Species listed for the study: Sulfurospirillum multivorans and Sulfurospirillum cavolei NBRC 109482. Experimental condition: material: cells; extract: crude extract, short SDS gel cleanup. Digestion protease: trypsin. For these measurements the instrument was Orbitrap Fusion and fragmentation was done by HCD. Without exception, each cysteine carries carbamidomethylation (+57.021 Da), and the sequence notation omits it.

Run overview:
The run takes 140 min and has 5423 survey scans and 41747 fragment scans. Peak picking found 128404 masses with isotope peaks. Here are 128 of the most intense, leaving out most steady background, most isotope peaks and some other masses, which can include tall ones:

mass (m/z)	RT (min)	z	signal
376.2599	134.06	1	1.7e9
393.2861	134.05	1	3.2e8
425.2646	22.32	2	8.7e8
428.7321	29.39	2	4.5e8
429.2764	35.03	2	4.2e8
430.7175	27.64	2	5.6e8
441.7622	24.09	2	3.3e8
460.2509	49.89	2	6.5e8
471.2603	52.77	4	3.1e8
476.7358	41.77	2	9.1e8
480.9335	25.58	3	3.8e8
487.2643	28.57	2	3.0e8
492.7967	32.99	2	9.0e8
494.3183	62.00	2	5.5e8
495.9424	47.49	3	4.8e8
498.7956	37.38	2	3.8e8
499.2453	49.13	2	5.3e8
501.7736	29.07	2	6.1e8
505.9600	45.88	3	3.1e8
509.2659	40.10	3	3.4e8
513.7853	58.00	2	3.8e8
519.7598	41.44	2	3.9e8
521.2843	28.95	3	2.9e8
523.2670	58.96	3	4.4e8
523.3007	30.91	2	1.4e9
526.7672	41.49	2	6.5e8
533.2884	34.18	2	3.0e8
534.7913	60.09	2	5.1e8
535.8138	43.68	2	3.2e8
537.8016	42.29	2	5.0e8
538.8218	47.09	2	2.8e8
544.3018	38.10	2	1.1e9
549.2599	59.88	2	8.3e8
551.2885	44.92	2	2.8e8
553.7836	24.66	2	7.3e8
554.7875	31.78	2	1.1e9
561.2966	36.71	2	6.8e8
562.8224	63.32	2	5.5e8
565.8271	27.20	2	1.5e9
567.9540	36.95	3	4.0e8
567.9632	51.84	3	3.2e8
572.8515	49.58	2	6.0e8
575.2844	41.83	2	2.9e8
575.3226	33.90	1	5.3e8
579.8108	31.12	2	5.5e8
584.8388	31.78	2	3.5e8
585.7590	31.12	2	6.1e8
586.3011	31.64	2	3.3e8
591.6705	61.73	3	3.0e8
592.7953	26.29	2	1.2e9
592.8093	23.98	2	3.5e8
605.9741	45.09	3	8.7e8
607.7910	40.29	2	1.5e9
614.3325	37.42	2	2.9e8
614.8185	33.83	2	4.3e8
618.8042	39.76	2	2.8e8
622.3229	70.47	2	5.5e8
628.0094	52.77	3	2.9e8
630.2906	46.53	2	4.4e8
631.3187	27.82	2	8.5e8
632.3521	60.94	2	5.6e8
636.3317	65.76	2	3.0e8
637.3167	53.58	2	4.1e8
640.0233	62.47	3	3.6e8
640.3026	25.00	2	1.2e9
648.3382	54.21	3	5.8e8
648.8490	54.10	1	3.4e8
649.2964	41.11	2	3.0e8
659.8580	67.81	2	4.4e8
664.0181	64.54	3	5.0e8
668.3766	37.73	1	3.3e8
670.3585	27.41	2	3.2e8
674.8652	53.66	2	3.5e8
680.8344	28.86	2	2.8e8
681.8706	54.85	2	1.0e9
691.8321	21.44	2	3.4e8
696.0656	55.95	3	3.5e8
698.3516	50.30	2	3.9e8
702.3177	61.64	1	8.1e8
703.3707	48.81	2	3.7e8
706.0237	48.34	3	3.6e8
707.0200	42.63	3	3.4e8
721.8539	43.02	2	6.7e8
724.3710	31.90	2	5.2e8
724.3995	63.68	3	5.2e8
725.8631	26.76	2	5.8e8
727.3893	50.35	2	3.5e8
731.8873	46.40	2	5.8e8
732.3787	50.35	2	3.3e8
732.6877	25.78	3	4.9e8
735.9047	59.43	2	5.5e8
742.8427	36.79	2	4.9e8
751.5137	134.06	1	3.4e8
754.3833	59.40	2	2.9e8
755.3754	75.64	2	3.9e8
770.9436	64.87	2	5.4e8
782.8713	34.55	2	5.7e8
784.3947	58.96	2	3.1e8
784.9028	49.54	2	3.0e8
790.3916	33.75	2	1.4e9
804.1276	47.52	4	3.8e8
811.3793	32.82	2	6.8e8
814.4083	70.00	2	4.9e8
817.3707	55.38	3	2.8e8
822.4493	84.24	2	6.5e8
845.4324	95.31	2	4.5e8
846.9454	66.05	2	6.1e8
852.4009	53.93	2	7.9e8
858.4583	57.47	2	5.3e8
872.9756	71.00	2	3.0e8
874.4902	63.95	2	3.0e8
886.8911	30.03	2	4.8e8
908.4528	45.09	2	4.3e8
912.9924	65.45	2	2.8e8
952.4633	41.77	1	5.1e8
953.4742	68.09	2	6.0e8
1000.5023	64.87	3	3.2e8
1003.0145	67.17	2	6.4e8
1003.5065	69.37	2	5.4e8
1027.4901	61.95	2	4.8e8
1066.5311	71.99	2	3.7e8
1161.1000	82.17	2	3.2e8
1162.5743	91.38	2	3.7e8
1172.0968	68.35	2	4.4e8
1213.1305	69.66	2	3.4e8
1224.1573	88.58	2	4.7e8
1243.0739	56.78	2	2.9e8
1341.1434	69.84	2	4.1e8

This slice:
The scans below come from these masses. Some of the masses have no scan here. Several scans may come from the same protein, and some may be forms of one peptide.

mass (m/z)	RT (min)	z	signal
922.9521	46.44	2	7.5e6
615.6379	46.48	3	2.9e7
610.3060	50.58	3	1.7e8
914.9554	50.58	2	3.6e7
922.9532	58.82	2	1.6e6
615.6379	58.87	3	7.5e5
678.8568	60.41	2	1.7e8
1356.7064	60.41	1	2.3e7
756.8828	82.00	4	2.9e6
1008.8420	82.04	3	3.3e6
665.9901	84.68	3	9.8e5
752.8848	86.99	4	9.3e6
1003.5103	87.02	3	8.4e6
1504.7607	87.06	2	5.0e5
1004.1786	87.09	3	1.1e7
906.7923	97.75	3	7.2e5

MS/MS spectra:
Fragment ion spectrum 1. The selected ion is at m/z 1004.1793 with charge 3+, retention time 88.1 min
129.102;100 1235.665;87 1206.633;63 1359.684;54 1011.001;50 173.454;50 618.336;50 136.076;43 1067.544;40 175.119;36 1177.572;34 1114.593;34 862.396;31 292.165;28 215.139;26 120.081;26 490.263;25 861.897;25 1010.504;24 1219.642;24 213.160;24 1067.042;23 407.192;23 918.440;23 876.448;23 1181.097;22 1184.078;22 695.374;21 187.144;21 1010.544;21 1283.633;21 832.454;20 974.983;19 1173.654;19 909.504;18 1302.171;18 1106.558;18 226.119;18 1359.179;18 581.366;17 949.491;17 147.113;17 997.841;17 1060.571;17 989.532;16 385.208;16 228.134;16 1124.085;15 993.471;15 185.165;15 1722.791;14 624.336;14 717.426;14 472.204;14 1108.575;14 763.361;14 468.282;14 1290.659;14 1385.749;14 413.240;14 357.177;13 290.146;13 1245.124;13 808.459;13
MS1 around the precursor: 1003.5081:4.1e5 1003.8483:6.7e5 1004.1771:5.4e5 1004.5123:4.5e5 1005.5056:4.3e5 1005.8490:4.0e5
First choice: YKDLQDIIAILGMDELSEEDKVTVDR via the M+2 peak
How sure: confident, 99%
Other possibilities: -
From: ATP synthase subunit beta (atpD, A0AA86AK08)
What each peak is:
* 136.076 = immonium Y
* 175.119 = y1
* 290.146 = y2
* 292.165 = b2
* 357.177 = internal DLQ
* 407.192 = b3
* 413.240 = internal DIIA
* 472.204 = internal DLQD
* 490.263 = y4
* 717.426 = y6
* 763.361 = b6
* 832.454 = y7
* 861.897 = y15++
* 862.396 = y15++ isotope
* 876.448 = b7
* 918.440 = y16++
* 974.983 = y17++
* 989.532 = b8
* 997.841 = precursor-NH3+++
* 1010.504 = y18++
* 1011.001 = y18++ isotope
* 1060.571 = b9
* 1067.042 = y19++
* 1067.544 = y19++ isotope
* 1173.654 = b10
* 1177.572 = y10
* 1181.097 = y21++
* 1245.124 = y22++
* 1290.659 = y11
* 1359.179 = y24++
* 1359.684 = y24++ isotope
* 1722.791 = y15

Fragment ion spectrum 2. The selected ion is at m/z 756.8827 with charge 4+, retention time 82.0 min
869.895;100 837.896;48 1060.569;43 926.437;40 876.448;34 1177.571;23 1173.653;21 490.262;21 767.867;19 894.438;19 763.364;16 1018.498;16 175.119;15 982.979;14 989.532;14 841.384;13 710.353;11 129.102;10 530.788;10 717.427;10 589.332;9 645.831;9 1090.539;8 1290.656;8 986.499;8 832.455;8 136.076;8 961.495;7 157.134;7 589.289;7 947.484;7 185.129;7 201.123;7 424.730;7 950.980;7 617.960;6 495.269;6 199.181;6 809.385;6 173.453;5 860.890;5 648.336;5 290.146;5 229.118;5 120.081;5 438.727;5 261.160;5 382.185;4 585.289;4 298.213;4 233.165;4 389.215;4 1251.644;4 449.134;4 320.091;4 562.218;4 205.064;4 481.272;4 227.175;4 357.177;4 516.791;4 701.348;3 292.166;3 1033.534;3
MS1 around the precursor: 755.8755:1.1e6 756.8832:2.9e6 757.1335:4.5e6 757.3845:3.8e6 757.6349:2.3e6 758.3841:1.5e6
First choice: YKDLQDIIAILGM[+15.9949]DELSEEDKVTVDR
How sure: confident, 99%
Other possibilities: -
From: ATP synthase subunit beta (atpD, A0AA86AK08)
What each peak is:
* 136.076 = immonium Y
* 157.134 = internal IA-CO
* 175.119 = y1
* 185.129 = internal IA
* 199.181 = internal II-CO
* 201.123 = internal LS
* 205.064 = internal GM[+15.9949]
* 227.175 = internal II
* 229.118 = internal DL
* 290.146 = y2
* 292.166 = b2
* 298.213 = internal IIA
* 320.091 = internal GM[+15.9949]D
* 357.177 = internal DLQ
* 382.185 = b6++
* 389.215 = y3
* 438.727 = b7++
* 449.134 = internal GM[+15.9949]DE
* 490.262 = y4
* 495.269 = b8++
* 530.788 = b9++
* 589.289 = y10++
* 589.332 = y5
* 617.960 = y16+++
* 645.831 = y11++
* 648.336 = b5
* 701.348 = y12-H2O++
* 710.353 = y12++
* 717.427 = y6
* 763.364 = b6
* 767.867 = y13++
* 809.385 = y14-CH4SO++
* 832.455 = y7
* 837.896 = y15-CH4SO++
* 841.384 = y14++
* 860.890 = y15-H2O++
* 869.895 = y15++
* 876.448 = b7
* 894.438 = y16-CH4SO++
* 926.437 = y16++
* 950.980 = y17-CH4SO++
* 961.495 = y8
* 982.979 = y17++
* 986.499 = y18-CH4SO++
* 989.532 = b8
* 1018.498 = y18++
* 1060.569 = b9
* 1090.539 = y9
* 1173.653 = b10
* 1177.571 = y10
* 1290.656 = y11

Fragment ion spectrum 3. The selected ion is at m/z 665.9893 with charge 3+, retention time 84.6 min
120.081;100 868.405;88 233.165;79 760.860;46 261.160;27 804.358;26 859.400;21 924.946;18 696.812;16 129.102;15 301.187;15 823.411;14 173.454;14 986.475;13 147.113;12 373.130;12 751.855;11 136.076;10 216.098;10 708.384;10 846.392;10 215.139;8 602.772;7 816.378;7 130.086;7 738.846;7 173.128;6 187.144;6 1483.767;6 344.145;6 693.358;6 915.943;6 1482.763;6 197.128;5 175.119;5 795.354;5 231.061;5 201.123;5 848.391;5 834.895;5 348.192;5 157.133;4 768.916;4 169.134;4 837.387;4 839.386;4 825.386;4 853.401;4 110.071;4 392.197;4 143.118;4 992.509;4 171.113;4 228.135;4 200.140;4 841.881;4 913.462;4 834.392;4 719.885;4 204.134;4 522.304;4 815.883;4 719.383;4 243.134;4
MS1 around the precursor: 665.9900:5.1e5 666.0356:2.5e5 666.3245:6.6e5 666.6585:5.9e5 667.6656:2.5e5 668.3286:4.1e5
First choice: FLSQPFFVAEVFTGSPGK with a calcium ion in place of two protons (+37.947 Da); the site is not settled
How sure: tentative, 40%
Other possibilities: anything else - tentative, 60%
From: ATP synthase subunit beta (atpD, A0AA86AK08), if the peptide is right
What each peak is:
* 120.081 = immonium F
* 129.102 = y1-H2O
* 130.086 = y1-NH3
* 143.118 = internal VA-CO
* 147.113 = y1
* 171.113 = internal VA
* 173.128 = internal LS-CO
* 201.123 = internal LS
* 204.134 = y2
* 216.098 = internal SQ
* 233.165 = a2
* 261.160 = b2
* 301.187 = y3
* 348.192 = b3
* 392.197 = internal PFF
* 693.358 = y7
* 751.855 = y14-H2O++
* 760.860 = y14++
* 815.883 = y15-H2O++
* 816.378 = y15-NH3++
* 859.400 = y16-H2O++
* 868.405 = y16++
* 915.943 = y17-H2O++
* 924.946 = y17++

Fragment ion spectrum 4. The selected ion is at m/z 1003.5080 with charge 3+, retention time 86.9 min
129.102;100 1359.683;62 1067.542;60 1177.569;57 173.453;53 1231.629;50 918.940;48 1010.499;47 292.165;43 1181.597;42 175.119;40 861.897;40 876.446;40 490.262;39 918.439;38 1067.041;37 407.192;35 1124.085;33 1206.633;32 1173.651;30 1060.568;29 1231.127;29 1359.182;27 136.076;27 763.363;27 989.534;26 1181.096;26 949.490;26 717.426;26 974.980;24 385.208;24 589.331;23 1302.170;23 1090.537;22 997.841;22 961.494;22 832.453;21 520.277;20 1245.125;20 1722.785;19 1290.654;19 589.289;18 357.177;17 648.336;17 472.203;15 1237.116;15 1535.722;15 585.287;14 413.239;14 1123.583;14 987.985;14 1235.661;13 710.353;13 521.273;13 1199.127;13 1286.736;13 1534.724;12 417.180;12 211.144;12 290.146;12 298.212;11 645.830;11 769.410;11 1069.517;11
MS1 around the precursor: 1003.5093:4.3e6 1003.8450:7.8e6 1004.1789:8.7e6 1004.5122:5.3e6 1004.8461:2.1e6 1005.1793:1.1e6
Compared with scan 2, this peptide measures about 16.00 Da lighter. Shared peaks include that scan's y7, y8, y9, y10, y10++, y11, y11++ and y12++. Moved by the same mass, divided by the ion's charge: scan 2's y15++ to 861.897, y16++ to 918.439, y17++ to 974.980, y18++ to 1010.499.
First choice: YKDLQDIIAILGMDELSEEDKVTVDR
How sure: confident, 99%
Other possibilities: -
From: ATP synthase subunit beta (atpD, A0AA86AK08)
What each peak is:
* 136.076 = immonium Y
* 175.119 = y1
* 290.146 = y2
* 292.165 = b2
* 298.212 = internal IIA
* 357.177 = internal DLQ
* 407.192 = b3
* 413.239 = internal DIIA
* 417.180 = internal LGMD
* 472.203 = internal DLQD
* 490.262 = y4
* 520.277 = b4
* 589.289 = y10++
* 589.331 = y5
* 645.830 = y11++
* 648.336 = b5
* 710.353 = y12++
* 717.426 = y6
* 763.363 = b6
* 832.453 = y7
* 861.897 = y15++
* 876.446 = b7
* 918.439 = y16++
* 918.940 = y16++ isotope
* 961.494 = y8
* 974.980 = y17++
* 989.534 = b8
* 997.841 = precursor-NH3+++
* 1010.499 = y18++
* 1060.568 = b9
* 1067.041 = y19++
* 1067.542 = y19++ isotope
* 1090.537 = y9
* 1123.583 = y20++
* 1124.085 = y20++ isotope
* 1173.651 = b10
* 1177.569 = y10
* 1181.096 = y21++
* 1181.597 = y21++ isotope
* 1245.125 = y22++
* 1286.736 = b11
* 1290.654 = y11
* 1359.182 = y24++
* 1359.683 = y24++ isotope
* 1534.724 = y13
* 1535.722 = y13 isotope
* 1722.785 = y15

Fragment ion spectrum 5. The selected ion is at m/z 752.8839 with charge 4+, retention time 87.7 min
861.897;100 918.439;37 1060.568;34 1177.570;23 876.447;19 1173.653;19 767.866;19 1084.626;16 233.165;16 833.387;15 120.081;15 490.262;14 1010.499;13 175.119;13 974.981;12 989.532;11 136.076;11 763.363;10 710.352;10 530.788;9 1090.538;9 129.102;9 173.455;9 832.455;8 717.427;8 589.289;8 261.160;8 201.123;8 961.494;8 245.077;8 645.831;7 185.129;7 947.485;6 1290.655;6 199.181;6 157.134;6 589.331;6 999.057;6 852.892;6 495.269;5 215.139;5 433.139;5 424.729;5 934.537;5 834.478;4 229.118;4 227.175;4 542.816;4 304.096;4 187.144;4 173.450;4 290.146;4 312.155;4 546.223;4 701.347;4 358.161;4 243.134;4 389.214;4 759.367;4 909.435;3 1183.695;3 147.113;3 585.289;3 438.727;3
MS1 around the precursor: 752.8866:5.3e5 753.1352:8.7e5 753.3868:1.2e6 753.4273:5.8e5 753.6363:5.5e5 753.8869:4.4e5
Same neutral mass as scan 4, in a different charge state. Shared peaks include scan 4's y10++, y11, y11++, y12++, y15++, y16++, y17++ and y18++.
First choice: YKDLQDIIAILGMDELSEEDKVTVDR
How sure: confident, 99%
Other possibilities: -
From: ATP synthase subunit beta (atpD, A0AA86AK08)
What each peak is:
* 136.076 = immonium Y
* 157.134 = internal IA-CO
* 175.119 = y1
* 185.129 = internal IA
* 199.181 = internal II-CO
* 201.123 = internal LS
* 215.139 = internal EL-CO
* 227.175 = internal II
* 229.118 = internal DL
* 243.134 = internal EL
* 245.077 = internal DE
* 290.146 = y2
* 304.096 = internal GMD
* 358.161 = internal DEL
* 389.214 = y3
* 433.139 = internal GMDE
* 438.727 = b7++
* 490.262 = y4
* 495.269 = b8++
* 530.788 = b9++
* 589.289 = y10++
* 589.331 = y5
* 645.831 = y11++
* 701.347 = y12-H2O++
* 710.352 = y12++
* 717.427 = y6
* 763.363 = b6
* 767.866 = y13++
* 832.455 = y7
* 833.387 = y14++
* 852.892 = y15-H2O++
* 861.897 = y15++
* 876.447 = b7
* 909.435 = y16-H2O++
* 918.439 = y16++
* 961.494 = y8
* 974.981 = y17++
* 989.532 = b8
* 1010.499 = y18++
* 1060.568 = b9
* 1090.538 = y9
* 1173.653 = b10
* 1177.570 = y10
* 1290.655 = y11

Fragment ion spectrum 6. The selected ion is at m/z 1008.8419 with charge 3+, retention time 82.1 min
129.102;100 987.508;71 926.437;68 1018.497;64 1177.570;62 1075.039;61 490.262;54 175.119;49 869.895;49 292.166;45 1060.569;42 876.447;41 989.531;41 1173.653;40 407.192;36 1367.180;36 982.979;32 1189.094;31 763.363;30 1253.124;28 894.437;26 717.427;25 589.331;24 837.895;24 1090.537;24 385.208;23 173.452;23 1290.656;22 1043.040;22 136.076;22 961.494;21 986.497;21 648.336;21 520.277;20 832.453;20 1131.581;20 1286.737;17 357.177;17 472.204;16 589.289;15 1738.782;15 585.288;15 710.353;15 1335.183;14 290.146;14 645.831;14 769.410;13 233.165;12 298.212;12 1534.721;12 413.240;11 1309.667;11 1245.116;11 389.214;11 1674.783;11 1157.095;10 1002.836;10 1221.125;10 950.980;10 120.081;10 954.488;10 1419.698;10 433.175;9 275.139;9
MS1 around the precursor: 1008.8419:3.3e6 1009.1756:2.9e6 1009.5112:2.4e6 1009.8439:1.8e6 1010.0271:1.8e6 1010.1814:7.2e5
Same neutral mass as scan 2, at another charge and at about the same time. The peaks in common include that scan's y10++, y11, y11++, y12++, y15++, y16++, y17++ and y18++.
First choice: YKDLQDIIAILGM[+15.9949]DELSEEDKVTVDR
How sure: confident, 99%
Other possibilities: -
From: ATP synthase subunit beta (atpD, A0AA86AK08)
What each peak is:
* 136.076 = immonium Y
* 175.119 = y1
* 275.139 = b2-NH3
* 290.146 = y2
* 292.166 = b2
* 298.212 = internal IIA
* 357.177 = internal DLQ
* 389.214 = y3
* 407.192 = b3
* 413.240 = internal DIIA
* 433.175 = internal LGM[+15.9949]D
* 472.204 = internal DLQD
* 490.262 = y4
* 520.277 = b4
* 589.289 = y10++
* 589.331 = y5
* 645.831 = y11++
* 648.336 = b5
* 710.353 = y12++
* 717.427 = y6
* 763.363 = b6
* 832.453 = y7
* 837.895 = y15-CH4SO++
* 869.895 = y15++
* 876.447 = b7
* 894.437 = y16-CH4SO++
* 926.437 = y16++
* 950.980 = y17-CH4SO++
* 954.488 = y25+++
* 961.494 = y8
* 982.979 = y17++
* 986.497 = y18-CH4SO++
* 987.508 = precursor-CH4SO+++
* 989.531 = b8
* 1002.836 = precursor-H2O+++
* 1018.497 = y18++
* 1043.040 = y19-CH4SO++
* 1060.569 = b9
* 1075.039 = y19++
* 1090.537 = y9
* 1131.581 = y20++
* 1157.095 = y21-CH4SO++
* 1173.653 = b10
* 1177.570 = y10
* 1189.094 = y21++
* 1221.125 = y22-CH4SO++
* 1253.124 = y22++
* 1286.737 = b11
* 1290.656 = y11
* 1309.667 = y23++
* 1335.183 = y24-CH4SO++
* 1367.180 = y24++
* 1419.698 = y12
* 1534.721 = y13
* 1674.783 = y15-CH4SO
* 1738.782 = y15

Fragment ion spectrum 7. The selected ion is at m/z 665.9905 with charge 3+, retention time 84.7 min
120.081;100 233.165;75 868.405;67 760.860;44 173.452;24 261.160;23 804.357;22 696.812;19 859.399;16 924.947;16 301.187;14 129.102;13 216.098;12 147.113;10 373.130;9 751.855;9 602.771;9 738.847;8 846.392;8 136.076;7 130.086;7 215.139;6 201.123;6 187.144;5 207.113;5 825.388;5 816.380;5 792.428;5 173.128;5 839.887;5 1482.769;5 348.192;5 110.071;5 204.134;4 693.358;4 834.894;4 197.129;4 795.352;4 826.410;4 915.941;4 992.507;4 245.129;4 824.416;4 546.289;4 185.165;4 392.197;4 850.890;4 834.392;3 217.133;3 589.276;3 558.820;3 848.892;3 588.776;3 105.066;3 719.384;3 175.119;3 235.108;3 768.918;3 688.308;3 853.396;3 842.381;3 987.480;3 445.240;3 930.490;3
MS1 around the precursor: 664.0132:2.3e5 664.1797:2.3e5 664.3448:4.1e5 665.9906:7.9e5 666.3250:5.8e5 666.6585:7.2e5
First choice: FLSQPFFVAEVFTGSPGK plus a calcium ion in place of two protons (+37.947 Da), site not determined
How sure: fairly confident, 90%
Other possibilities: -
From: ATP synthase subunit beta (atpD, A0AA86AK08)
What each peak is:
* 120.081 = immonium F
* 129.102 = y1-H2O
* 130.086 = y1-NH3
* 147.113 = y1
* 173.128 = internal LS-CO
* 201.123 = internal LS
* 204.134 = y2
* 216.098 = internal SQ
* 217.133 = internal PF-CO
* 233.165 = a2
* 245.129 = internal PF
* 261.160 = b2
* 301.187 = y3
* 348.192 = b3
* 392.197 = internal PFF
* 445.240 = y5
* 546.289 = y6
* 693.358 = y7
* 751.855 = y14-H2O++
* 760.860 = y14++
* 792.428 = y8
* 816.380 = y15-NH3++
* 859.399 = y16-H2O++
* 868.405 = y16++
* 915.941 = y17-H2O++
* 924.947 = y17++

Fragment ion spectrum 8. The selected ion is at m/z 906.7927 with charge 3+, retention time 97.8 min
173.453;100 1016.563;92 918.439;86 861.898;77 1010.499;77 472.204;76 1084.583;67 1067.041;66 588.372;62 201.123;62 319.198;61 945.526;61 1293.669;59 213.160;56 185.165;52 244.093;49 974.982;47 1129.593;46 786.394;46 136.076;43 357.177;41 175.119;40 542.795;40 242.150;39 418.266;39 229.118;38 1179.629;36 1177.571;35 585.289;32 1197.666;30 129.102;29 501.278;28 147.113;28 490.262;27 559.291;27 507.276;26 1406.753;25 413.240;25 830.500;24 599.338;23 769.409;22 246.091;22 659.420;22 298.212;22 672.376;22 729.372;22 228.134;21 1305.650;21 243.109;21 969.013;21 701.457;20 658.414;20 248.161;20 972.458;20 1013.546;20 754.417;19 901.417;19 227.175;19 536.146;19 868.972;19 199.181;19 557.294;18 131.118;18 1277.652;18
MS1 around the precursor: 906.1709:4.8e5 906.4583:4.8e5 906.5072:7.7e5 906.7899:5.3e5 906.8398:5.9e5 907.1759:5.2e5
First choice: DLQDIIAILGMDELSEEDKVTVDR via the M+1 peak
How sure: fairly confident, 90%
Other possibilities: -
From: ATP synthase subunit beta (atpD, A0AA86AK08)
What each peak is:
* 175.119 = y1
* 201.123 = a2
* 229.118 = b2
* 298.212 = internal IIA
* 357.177 = b3
* 413.240 = internal DIIA
* 472.204 = b4
* 490.262 = y4
* 557.294 = a5
* 585.289 = b5
* 769.409 = b7
* 861.898 = y15++
* 918.439 = y16++
* 974.982 = y17++
* 1010.499 = y18++
* 1067.041 = y19++
* 1177.571 = y10

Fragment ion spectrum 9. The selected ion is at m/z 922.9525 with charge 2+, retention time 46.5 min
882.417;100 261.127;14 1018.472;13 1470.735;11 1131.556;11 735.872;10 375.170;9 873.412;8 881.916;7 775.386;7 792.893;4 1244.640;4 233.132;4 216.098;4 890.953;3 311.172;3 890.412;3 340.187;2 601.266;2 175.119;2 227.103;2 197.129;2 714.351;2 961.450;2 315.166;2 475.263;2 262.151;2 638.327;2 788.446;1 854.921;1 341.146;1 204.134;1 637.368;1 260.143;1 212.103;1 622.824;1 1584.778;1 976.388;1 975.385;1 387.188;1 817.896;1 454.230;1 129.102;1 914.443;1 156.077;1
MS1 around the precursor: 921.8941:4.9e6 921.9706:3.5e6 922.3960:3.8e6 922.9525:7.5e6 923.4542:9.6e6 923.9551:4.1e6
First choice: M[+15.9949]LNPEILGADHYNVSR
How sure: confident, 99%
Other possibilities: -
From: ATP synthase subunit beta (atpD, A0AA86AK08)
What each peak is:
* 175.119 = y1
* 197.129 = b2-CH4SO
* 212.103 = internal NP
* 227.103 = internal PE
* 233.132 = a2
* 261.127 = b2
* 262.151 = y2
* 311.172 = b3-CH4SO
* 340.187 = internal PEI
* 341.146 = internal NPE
* 375.170 = b3
* 454.230 = internal LNPE
* 475.263 = y4
* 601.266 = b5
* 622.824 = y11++
* 638.327 = y5
* 714.351 = b6
* 735.872 = y13++
* 775.386 = y6
* 792.893 = y14++
* 890.412 = y7
* 890.953 = precursor-CH4SO++
* 914.443 = precursor-NH3++
* 961.450 = y8
* 1018.472 = y9
* 1131.556 = y10
* 1244.640 = y11
* 1470.735 = y13
* 1584.778 = y14

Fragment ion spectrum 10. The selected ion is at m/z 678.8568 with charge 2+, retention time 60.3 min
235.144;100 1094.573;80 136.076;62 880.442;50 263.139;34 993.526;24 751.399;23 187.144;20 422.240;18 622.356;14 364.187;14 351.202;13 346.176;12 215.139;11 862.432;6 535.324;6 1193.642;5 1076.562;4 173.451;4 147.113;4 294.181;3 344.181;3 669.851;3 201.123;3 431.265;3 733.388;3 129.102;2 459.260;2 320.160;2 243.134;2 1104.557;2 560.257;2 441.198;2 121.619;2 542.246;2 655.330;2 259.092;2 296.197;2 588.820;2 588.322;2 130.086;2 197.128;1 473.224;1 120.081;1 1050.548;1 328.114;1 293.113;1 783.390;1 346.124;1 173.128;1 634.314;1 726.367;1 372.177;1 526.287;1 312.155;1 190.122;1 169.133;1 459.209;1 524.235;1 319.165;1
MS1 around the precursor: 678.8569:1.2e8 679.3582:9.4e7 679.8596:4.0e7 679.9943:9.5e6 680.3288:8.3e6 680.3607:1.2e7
First choice: YVTLEESIAGFK
How sure: confident, 99%
Other possibilities: -
From: ATP synthase subunit beta (atpD, A0AA86AK08)
What each peak is:
* 120.081 = immonium F
* 129.102 = y1-H2O
* 130.086 = y1-NH3
* 136.076 = immonium Y
* 147.113 = y1
* 173.128 = internal VT-CO
* 187.144 = internal TL-CO
* 197.128 = internal TL-H2O
* 201.123 = internal VT
* 215.139 = internal TL
* 235.144 = a2
* 243.134 = internal LE
* 259.092 = internal EE
* 263.139 = b2
* 294.181 = y2
* 328.114 = internal EES-H2O
* 344.181 = internal TLE
* 346.124 = internal EES
* 346.176 = b3-H2O
* 351.202 = y3
* 364.187 = b3
* 372.177 = internal LEE
* 422.240 = y4
* 459.209 = internal LEES
* 459.260 = b4-H2O
* 473.224 = internal TLEE
* 535.324 = y5
* 588.322 = y11-H2O++
* 588.820 = y11-H2O++ isotope
* 622.356 = y6
* 669.851 = precursor-H2O++
* 733.388 = y7-H2O
* 751.399 = y7
* 862.432 = y8-H2O
* 880.442 = y8
* 993.526 = y9
* 1076.562 = y10-H2O
* 1094.573 = y10
* 1193.642 = y11

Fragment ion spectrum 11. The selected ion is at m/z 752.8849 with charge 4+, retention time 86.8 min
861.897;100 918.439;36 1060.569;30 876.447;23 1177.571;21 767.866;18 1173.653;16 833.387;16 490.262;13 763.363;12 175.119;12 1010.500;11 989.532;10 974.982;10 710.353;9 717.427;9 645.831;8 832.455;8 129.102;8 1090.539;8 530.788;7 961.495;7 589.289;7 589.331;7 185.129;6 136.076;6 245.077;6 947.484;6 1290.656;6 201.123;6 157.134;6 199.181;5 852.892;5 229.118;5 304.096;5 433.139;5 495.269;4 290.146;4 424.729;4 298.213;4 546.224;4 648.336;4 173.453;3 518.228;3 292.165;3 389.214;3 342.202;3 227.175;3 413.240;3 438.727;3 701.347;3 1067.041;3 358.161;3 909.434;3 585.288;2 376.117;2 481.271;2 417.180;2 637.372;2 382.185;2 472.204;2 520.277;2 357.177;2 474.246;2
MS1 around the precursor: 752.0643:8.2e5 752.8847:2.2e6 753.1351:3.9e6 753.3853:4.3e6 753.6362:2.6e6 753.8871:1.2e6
The same precursor as scan 5. Shared peaks include scan 5's y11++, y12++, y13++, y14++, y15++, y16++, y17++ and y18++.
First choice: YKDLQDIIAILGMDELSEEDKVTVDR
How sure: confident, 99%
Other possibilities: -
From: ATP synthase subunit beta (atpD, A0AA86AK08)
What each peak is:
* 136.076 = immonium Y
* 157.134 = internal IA-CO
* 175.119 = y1
* 185.129 = internal IA
* 199.181 = internal II-CO
* 201.123 = internal LS
* 227.175 = internal II
* 229.118 = internal DL
* 245.077 = internal DE
* 290.146 = y2
* 292.165 = b2
* 298.213 = internal IIA
* 304.096 = internal GMD
* 342.202 = internal DII
* 357.177 = internal DLQ
* 358.161 = internal DEL
* 376.117 = internal MDE
* 382.185 = b6++
* 389.214 = y3
* 413.240 = internal DIIA
* 417.180 = internal LGMD
* 433.139 = internal GMDE
* 438.727 = b7++
* 472.204 = internal DLQD
* 490.262 = y4
* 495.269 = b8++
* 520.277 = b4
* 530.788 = b9++
* 589.289 = y10++
* 589.331 = y5
* 645.831 = y11++
* 648.336 = b5
* 701.347 = y12-H2O++
* 710.353 = y12++
* 717.427 = y6
* 763.363 = b6
* 767.866 = y13++
* 832.455 = y7
* 833.387 = y14++
* 852.892 = y15-H2O++
* 861.897 = y15++
* 876.447 = b7
* 909.434 = y16-H2O++
* 918.439 = y16++
* 961.495 = y8
* 974.982 = y17++
* 989.532 = b8
* 1010.500 = y18++
* 1060.569 = b9
* 1067.041 = y19++
* 1090.539 = y9
* 1173.653 = b10
* 1177.571 = y10
* 1290.656 = y11

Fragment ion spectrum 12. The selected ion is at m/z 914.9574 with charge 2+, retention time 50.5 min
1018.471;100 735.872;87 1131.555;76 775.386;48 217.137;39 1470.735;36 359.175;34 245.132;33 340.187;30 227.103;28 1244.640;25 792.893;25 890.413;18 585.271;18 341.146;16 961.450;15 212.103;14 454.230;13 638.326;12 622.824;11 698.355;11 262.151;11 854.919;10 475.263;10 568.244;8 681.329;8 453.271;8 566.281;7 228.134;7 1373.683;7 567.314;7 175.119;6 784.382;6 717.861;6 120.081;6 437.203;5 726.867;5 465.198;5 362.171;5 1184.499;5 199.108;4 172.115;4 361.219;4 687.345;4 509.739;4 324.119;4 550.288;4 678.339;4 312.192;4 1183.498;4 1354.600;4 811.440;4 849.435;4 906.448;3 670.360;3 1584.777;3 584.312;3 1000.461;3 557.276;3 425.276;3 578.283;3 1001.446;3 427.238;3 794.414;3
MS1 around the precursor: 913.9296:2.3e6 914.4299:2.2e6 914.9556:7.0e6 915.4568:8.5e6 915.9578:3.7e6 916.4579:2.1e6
Against scan 9, this peptide measures about 15.99 Da lighter. Shared peaks include scan 9's y9, y10, y11, y11++, y13, y13++, y14 and y14++. Shifted by that mass: scan 9's b2 to 245.132, b3 to 359.175, b5 to 585.271, b6 to 698.355.
First choice: MLNPEILGADHYNVSR
How sure: confident, 99%
Other possibilities: -
From: ATP synthase subunit beta (atpD, A0AA86AK08)
What each peak is:
* 175.119 = y1
* 199.108 = internal PE-CO
* 212.103 = internal NP
* 217.137 = a2
* 227.103 = internal PE
* 228.134 = internal LN
* 245.132 = b2
* 262.151 = y2
* 340.187 = internal PEI
* 341.146 = internal NPE
* 359.175 = b3
* 361.219 = y3
* 453.271 = internal PEIL
* 454.230 = internal LNPE
* 475.263 = y4
* 509.739 = y9++
* 557.276 = y10-H2O++
* 566.281 = y10++
* 568.244 = b5-NH3
* 585.271 = b5
* 622.824 = y11++
* 638.326 = y5
* 670.360 = a6
* 678.339 = y12-H2O++
* 681.329 = b6-NH3
* 687.345 = y12++
* 698.355 = b6
* 726.867 = y13-H2O++
* 735.872 = y13++
* 775.386 = y6
* 784.382 = b14++
* 792.893 = y14++
* 794.414 = b7-NH3
* 811.440 = b7
* 849.435 = y15++
* 890.413 = y7
* 906.448 = precursor-NH3++
* 961.450 = y8
* 1000.461 = y9-H2O
* 1001.446 = y9-NH3
* 1018.471 = y9
* 1131.555 = y10
* 1244.640 = y11
* 1373.683 = y12
* 1470.735 = y13
* 1584.777 = y14

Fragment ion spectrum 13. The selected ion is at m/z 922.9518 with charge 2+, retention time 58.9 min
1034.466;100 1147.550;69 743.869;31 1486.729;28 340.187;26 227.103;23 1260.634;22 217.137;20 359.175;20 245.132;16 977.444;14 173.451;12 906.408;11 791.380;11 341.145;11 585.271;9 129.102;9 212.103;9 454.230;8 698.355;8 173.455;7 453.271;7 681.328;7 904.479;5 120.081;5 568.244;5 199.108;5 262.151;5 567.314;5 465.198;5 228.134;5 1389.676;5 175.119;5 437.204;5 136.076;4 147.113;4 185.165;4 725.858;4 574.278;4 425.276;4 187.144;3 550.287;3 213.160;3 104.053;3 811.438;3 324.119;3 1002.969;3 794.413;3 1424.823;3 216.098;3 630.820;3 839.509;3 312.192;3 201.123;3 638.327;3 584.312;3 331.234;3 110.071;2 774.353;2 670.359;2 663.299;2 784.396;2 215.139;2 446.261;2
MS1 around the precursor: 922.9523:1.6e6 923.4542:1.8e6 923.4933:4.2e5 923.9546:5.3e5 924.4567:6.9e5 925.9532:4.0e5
The same precursor as scan 9, but 12 min later. A modification may sit on another residue here, which would move the fragments between the two sites. Recurring here: scan 9's y1, y2 and y5.
First choice: MLNPEILGADH[+15.9949]YNVSR
How sure: fairly confident, 90%
Other possibilities: -
From: ATP synthase subunit beta (atpD, A0AA86AK08)
What each peak is:
* 104.053 = immonium M
* 110.071 = immonium H
* 136.076 = immonium Y
* 175.119 = y1
* 199.108 = internal PE-CO
* 212.103 = internal NP
* 217.137 = a2
* 227.103 = internal PE
* 228.134 = internal LN
* 245.132 = b2
* 262.151 = y2
* 340.187 = internal PEI
* 341.145 = internal NPE
* 359.175 = b3
* 453.271 = internal PEIL
* 454.230 = internal LNPE
* 568.244 = b5-NH3
* 574.278 = y10++
* 585.271 = b5
* 630.820 = y11++
* 638.327 = y5
* 670.359 = a6
* 681.328 = b6-NH3
* 698.355 = b6
* 743.869 = y13++
* 774.353 = y6-NH3
* 791.380 = y6
* 794.413 = b7-NH3
* 811.438 = b7
* 906.408 = y7
* 977.444 = y8
* 1034.466 = y9
* 1147.550 = y10
* 1260.634 = y11
* 1389.676 = y12
* 1486.729 = y13

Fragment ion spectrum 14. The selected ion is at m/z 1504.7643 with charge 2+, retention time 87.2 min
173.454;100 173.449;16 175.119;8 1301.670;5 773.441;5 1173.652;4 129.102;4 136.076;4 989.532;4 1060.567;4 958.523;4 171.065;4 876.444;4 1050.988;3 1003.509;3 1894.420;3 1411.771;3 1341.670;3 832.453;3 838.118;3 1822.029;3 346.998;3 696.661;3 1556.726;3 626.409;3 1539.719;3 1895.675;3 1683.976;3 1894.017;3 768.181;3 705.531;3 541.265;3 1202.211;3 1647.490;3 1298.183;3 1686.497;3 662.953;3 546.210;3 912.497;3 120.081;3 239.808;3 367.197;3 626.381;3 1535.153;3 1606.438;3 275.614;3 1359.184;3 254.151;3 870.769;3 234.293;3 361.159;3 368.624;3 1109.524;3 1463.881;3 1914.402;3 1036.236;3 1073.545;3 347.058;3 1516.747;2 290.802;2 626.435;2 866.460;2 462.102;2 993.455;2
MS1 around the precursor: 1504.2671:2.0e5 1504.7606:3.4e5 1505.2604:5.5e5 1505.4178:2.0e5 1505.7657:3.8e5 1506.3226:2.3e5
The same neutral mass as scan 11, at another charge and at about the same time. Shared peaks include scan 11's b7, b8, b9, b10, y1 and y7.
First choice: YKDLQDIIAILGMDELSEEDKVTVDR
How sure: fairly confident, 90%
Other possibilities: -
From: ATP synthase subunit beta (atpD, A0AA86AK08)
What each peak is:
* 136.076 = immonium Y
* 175.119 = y1
* 832.453 = y7
* 876.444 = b7
* 989.532 = b8
* 1060.567 = b9
* 1173.652 = b10
* 1301.670 = y23++
* 1359.184 = y24++

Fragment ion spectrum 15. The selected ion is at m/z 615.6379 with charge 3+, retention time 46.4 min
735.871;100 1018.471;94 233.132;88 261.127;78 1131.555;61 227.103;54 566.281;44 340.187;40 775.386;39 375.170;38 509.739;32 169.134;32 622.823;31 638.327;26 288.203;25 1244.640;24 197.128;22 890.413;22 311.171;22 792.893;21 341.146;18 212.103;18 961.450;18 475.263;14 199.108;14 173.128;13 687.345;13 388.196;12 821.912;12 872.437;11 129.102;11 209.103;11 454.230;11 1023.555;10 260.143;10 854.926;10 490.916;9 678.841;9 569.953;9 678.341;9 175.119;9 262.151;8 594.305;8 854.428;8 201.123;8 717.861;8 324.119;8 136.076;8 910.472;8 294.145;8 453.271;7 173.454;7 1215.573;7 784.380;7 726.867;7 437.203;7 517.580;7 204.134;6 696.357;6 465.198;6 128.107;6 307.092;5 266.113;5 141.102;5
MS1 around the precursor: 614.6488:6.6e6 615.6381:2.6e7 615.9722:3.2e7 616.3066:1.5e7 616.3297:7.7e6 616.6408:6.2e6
The same neutral mass as scan 9, at another charge and at about the same time. Shared peaks include that scan's y7, y8, y9, y10, y11, y11++, y13++ and y14++.
First choice: M[+15.9949]LNPEILGADHYNVSR
How sure: confident, 99%
Other possibilities: -
From: ATP synthase subunit beta (atpD, A0AA86AK08)
What each peak is:
* 136.076 = immonium Y
* 175.119 = y1
* 197.128 = b2-CH4SO
* 199.108 = internal PE-CO
* 212.103 = internal NP
* 227.103 = internal PE
* 233.132 = a2
* 261.127 = b2
* 262.151 = y2
* 311.171 = b3-CH4SO
* 340.187 = internal PEI
* 341.146 = internal NPE
* 375.170 = b3
* 388.196 = y6++
* 453.271 = internal PEIL
* 454.230 = internal LNPE
* 475.263 = y4
* 490.916 = y13+++
* 509.739 = y9++
* 566.281 = y10++
* 594.305 = precursor-CH4SO+++
* 622.823 = y11++
* 638.327 = y5
* 678.341 = y12-H2O++
* 678.841 = y12-H2O++ isotope
* 687.345 = y12++
* 726.867 = y13-H2O++
* 735.871 = y13++
* 775.386 = y6
* 784.380 = y14-NH3++
* 792.893 = y14++
* 890.413 = y7
* 961.450 = y8
* 1018.471 = y9
* 1131.555 = y10
* 1244.640 = y11

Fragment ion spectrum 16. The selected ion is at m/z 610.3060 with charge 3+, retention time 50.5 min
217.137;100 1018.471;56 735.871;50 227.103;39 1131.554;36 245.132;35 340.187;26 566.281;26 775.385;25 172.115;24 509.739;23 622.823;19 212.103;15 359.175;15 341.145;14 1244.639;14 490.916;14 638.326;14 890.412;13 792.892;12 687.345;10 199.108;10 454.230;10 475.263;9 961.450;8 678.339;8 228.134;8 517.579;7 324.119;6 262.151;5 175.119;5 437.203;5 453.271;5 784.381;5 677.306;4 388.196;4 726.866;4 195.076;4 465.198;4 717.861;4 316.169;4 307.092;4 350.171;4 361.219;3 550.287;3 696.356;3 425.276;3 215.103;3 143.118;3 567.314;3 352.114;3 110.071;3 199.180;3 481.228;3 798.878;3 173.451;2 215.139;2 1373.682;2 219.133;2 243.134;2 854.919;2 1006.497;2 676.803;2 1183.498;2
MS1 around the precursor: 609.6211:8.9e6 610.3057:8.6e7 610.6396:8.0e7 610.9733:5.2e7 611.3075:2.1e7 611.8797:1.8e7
The same neutral mass as scan 12, in a different charge state and at about the same time. Shared peaks include that scan's y10, y10++, y11, y11++, y12, y12++, y13++ and y14++.
First choice: MLNPEILGADHYNVSR
How sure: confident, 99%
Other possibilities: -
From: ATP synthase subunit beta (atpD, A0AA86AK08)
What each peak is:
* 110.071 = immonium H
* 175.119 = y1
* 199.108 = internal PE-CO
* 212.103 = internal NP
* 215.139 = internal EI-CO
* 217.137 = a2
* 227.103 = internal PE
* 228.134 = internal LN
* 243.134 = internal EI
* 245.132 = b2
* 262.151 = y2
* 340.187 = internal PEI
* 341.145 = internal NPE
* 359.175 = b3
* 361.219 = y3
* 388.196 = y6++
* 453.271 = internal PEIL
* 454.230 = internal LNPE
* 475.263 = y4
* 481.228 = y8++
* 490.916 = y13+++
* 509.739 = y9++
* 566.281 = y10++
* 622.823 = y11++
* 638.326 = y5
* 678.339 = y12-H2O++
* 687.345 = y12++
* 726.866 = y13-H2O++
* 735.871 = y13++
* 775.385 = y6
* 784.381 = b14++
* 792.892 = y14++
* 890.412 = y7
* 961.450 = y8
* 1018.471 = y9
* 1131.554 = y10
* 1244.639 = y11
* 1373.682 = y12

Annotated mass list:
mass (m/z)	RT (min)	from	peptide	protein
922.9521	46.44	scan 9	M[+15.9949]LNPEILGADHYNVSR	atpD
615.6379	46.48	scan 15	M[+15.9949]LNPEILGADHYNVSR	atpD
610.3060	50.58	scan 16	MLNPEILGADHYNVSR	atpD
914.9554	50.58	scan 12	MLNPEILGADHYNVSR	atpD
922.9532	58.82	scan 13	MLNPEILGADH[+15.9949]YNVSR	atpD
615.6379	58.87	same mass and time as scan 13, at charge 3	MLNPEILGADH[+15.9949]YNVSR	atpD
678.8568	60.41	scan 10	YVTLEESIAGFK	atpD
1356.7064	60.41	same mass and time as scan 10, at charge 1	YVTLEESIAGFK	atpD
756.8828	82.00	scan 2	YKDLQDIIAILGM[+15.9949]DELSEEDKVTVDR	atpD
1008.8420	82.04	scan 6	YKDLQDIIAILGM[+15.9949]DELSEEDKVTVDR	atpD
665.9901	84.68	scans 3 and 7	FLSQPFFVAEVFTGSPGK and a calcium ion in place of two protons (+37.947 Da), position not fixed by the fragments	atpD
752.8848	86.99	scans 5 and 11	YKDLQDIIAILGMDELSEEDKVTVDR	atpD
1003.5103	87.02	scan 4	YKDLQDIIAILGMDELSEEDKVTVDR	atpD
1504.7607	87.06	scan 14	YKDLQDIIAILGMDELSEEDKVTVDR	atpD
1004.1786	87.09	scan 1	YKDLQDIIAILGMDELSEEDKVTVDR via the M+2 peak	atpD
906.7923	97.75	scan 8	DLQDIIAILGMDELSEEDKVTVDR via the M+1 peak	atpD

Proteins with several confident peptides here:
- Scans 1, 2, 4, 5, 6, 7, 8, 9, 10, 11, 12, 13, 14, 15 and 16: 5 peptides of ATP synthase subunit beta (atpD, A0AA86AK08). These scans cover residues 347-362, 371-396 and 403-432 of its 465 residues. Scan 3 may belong here too.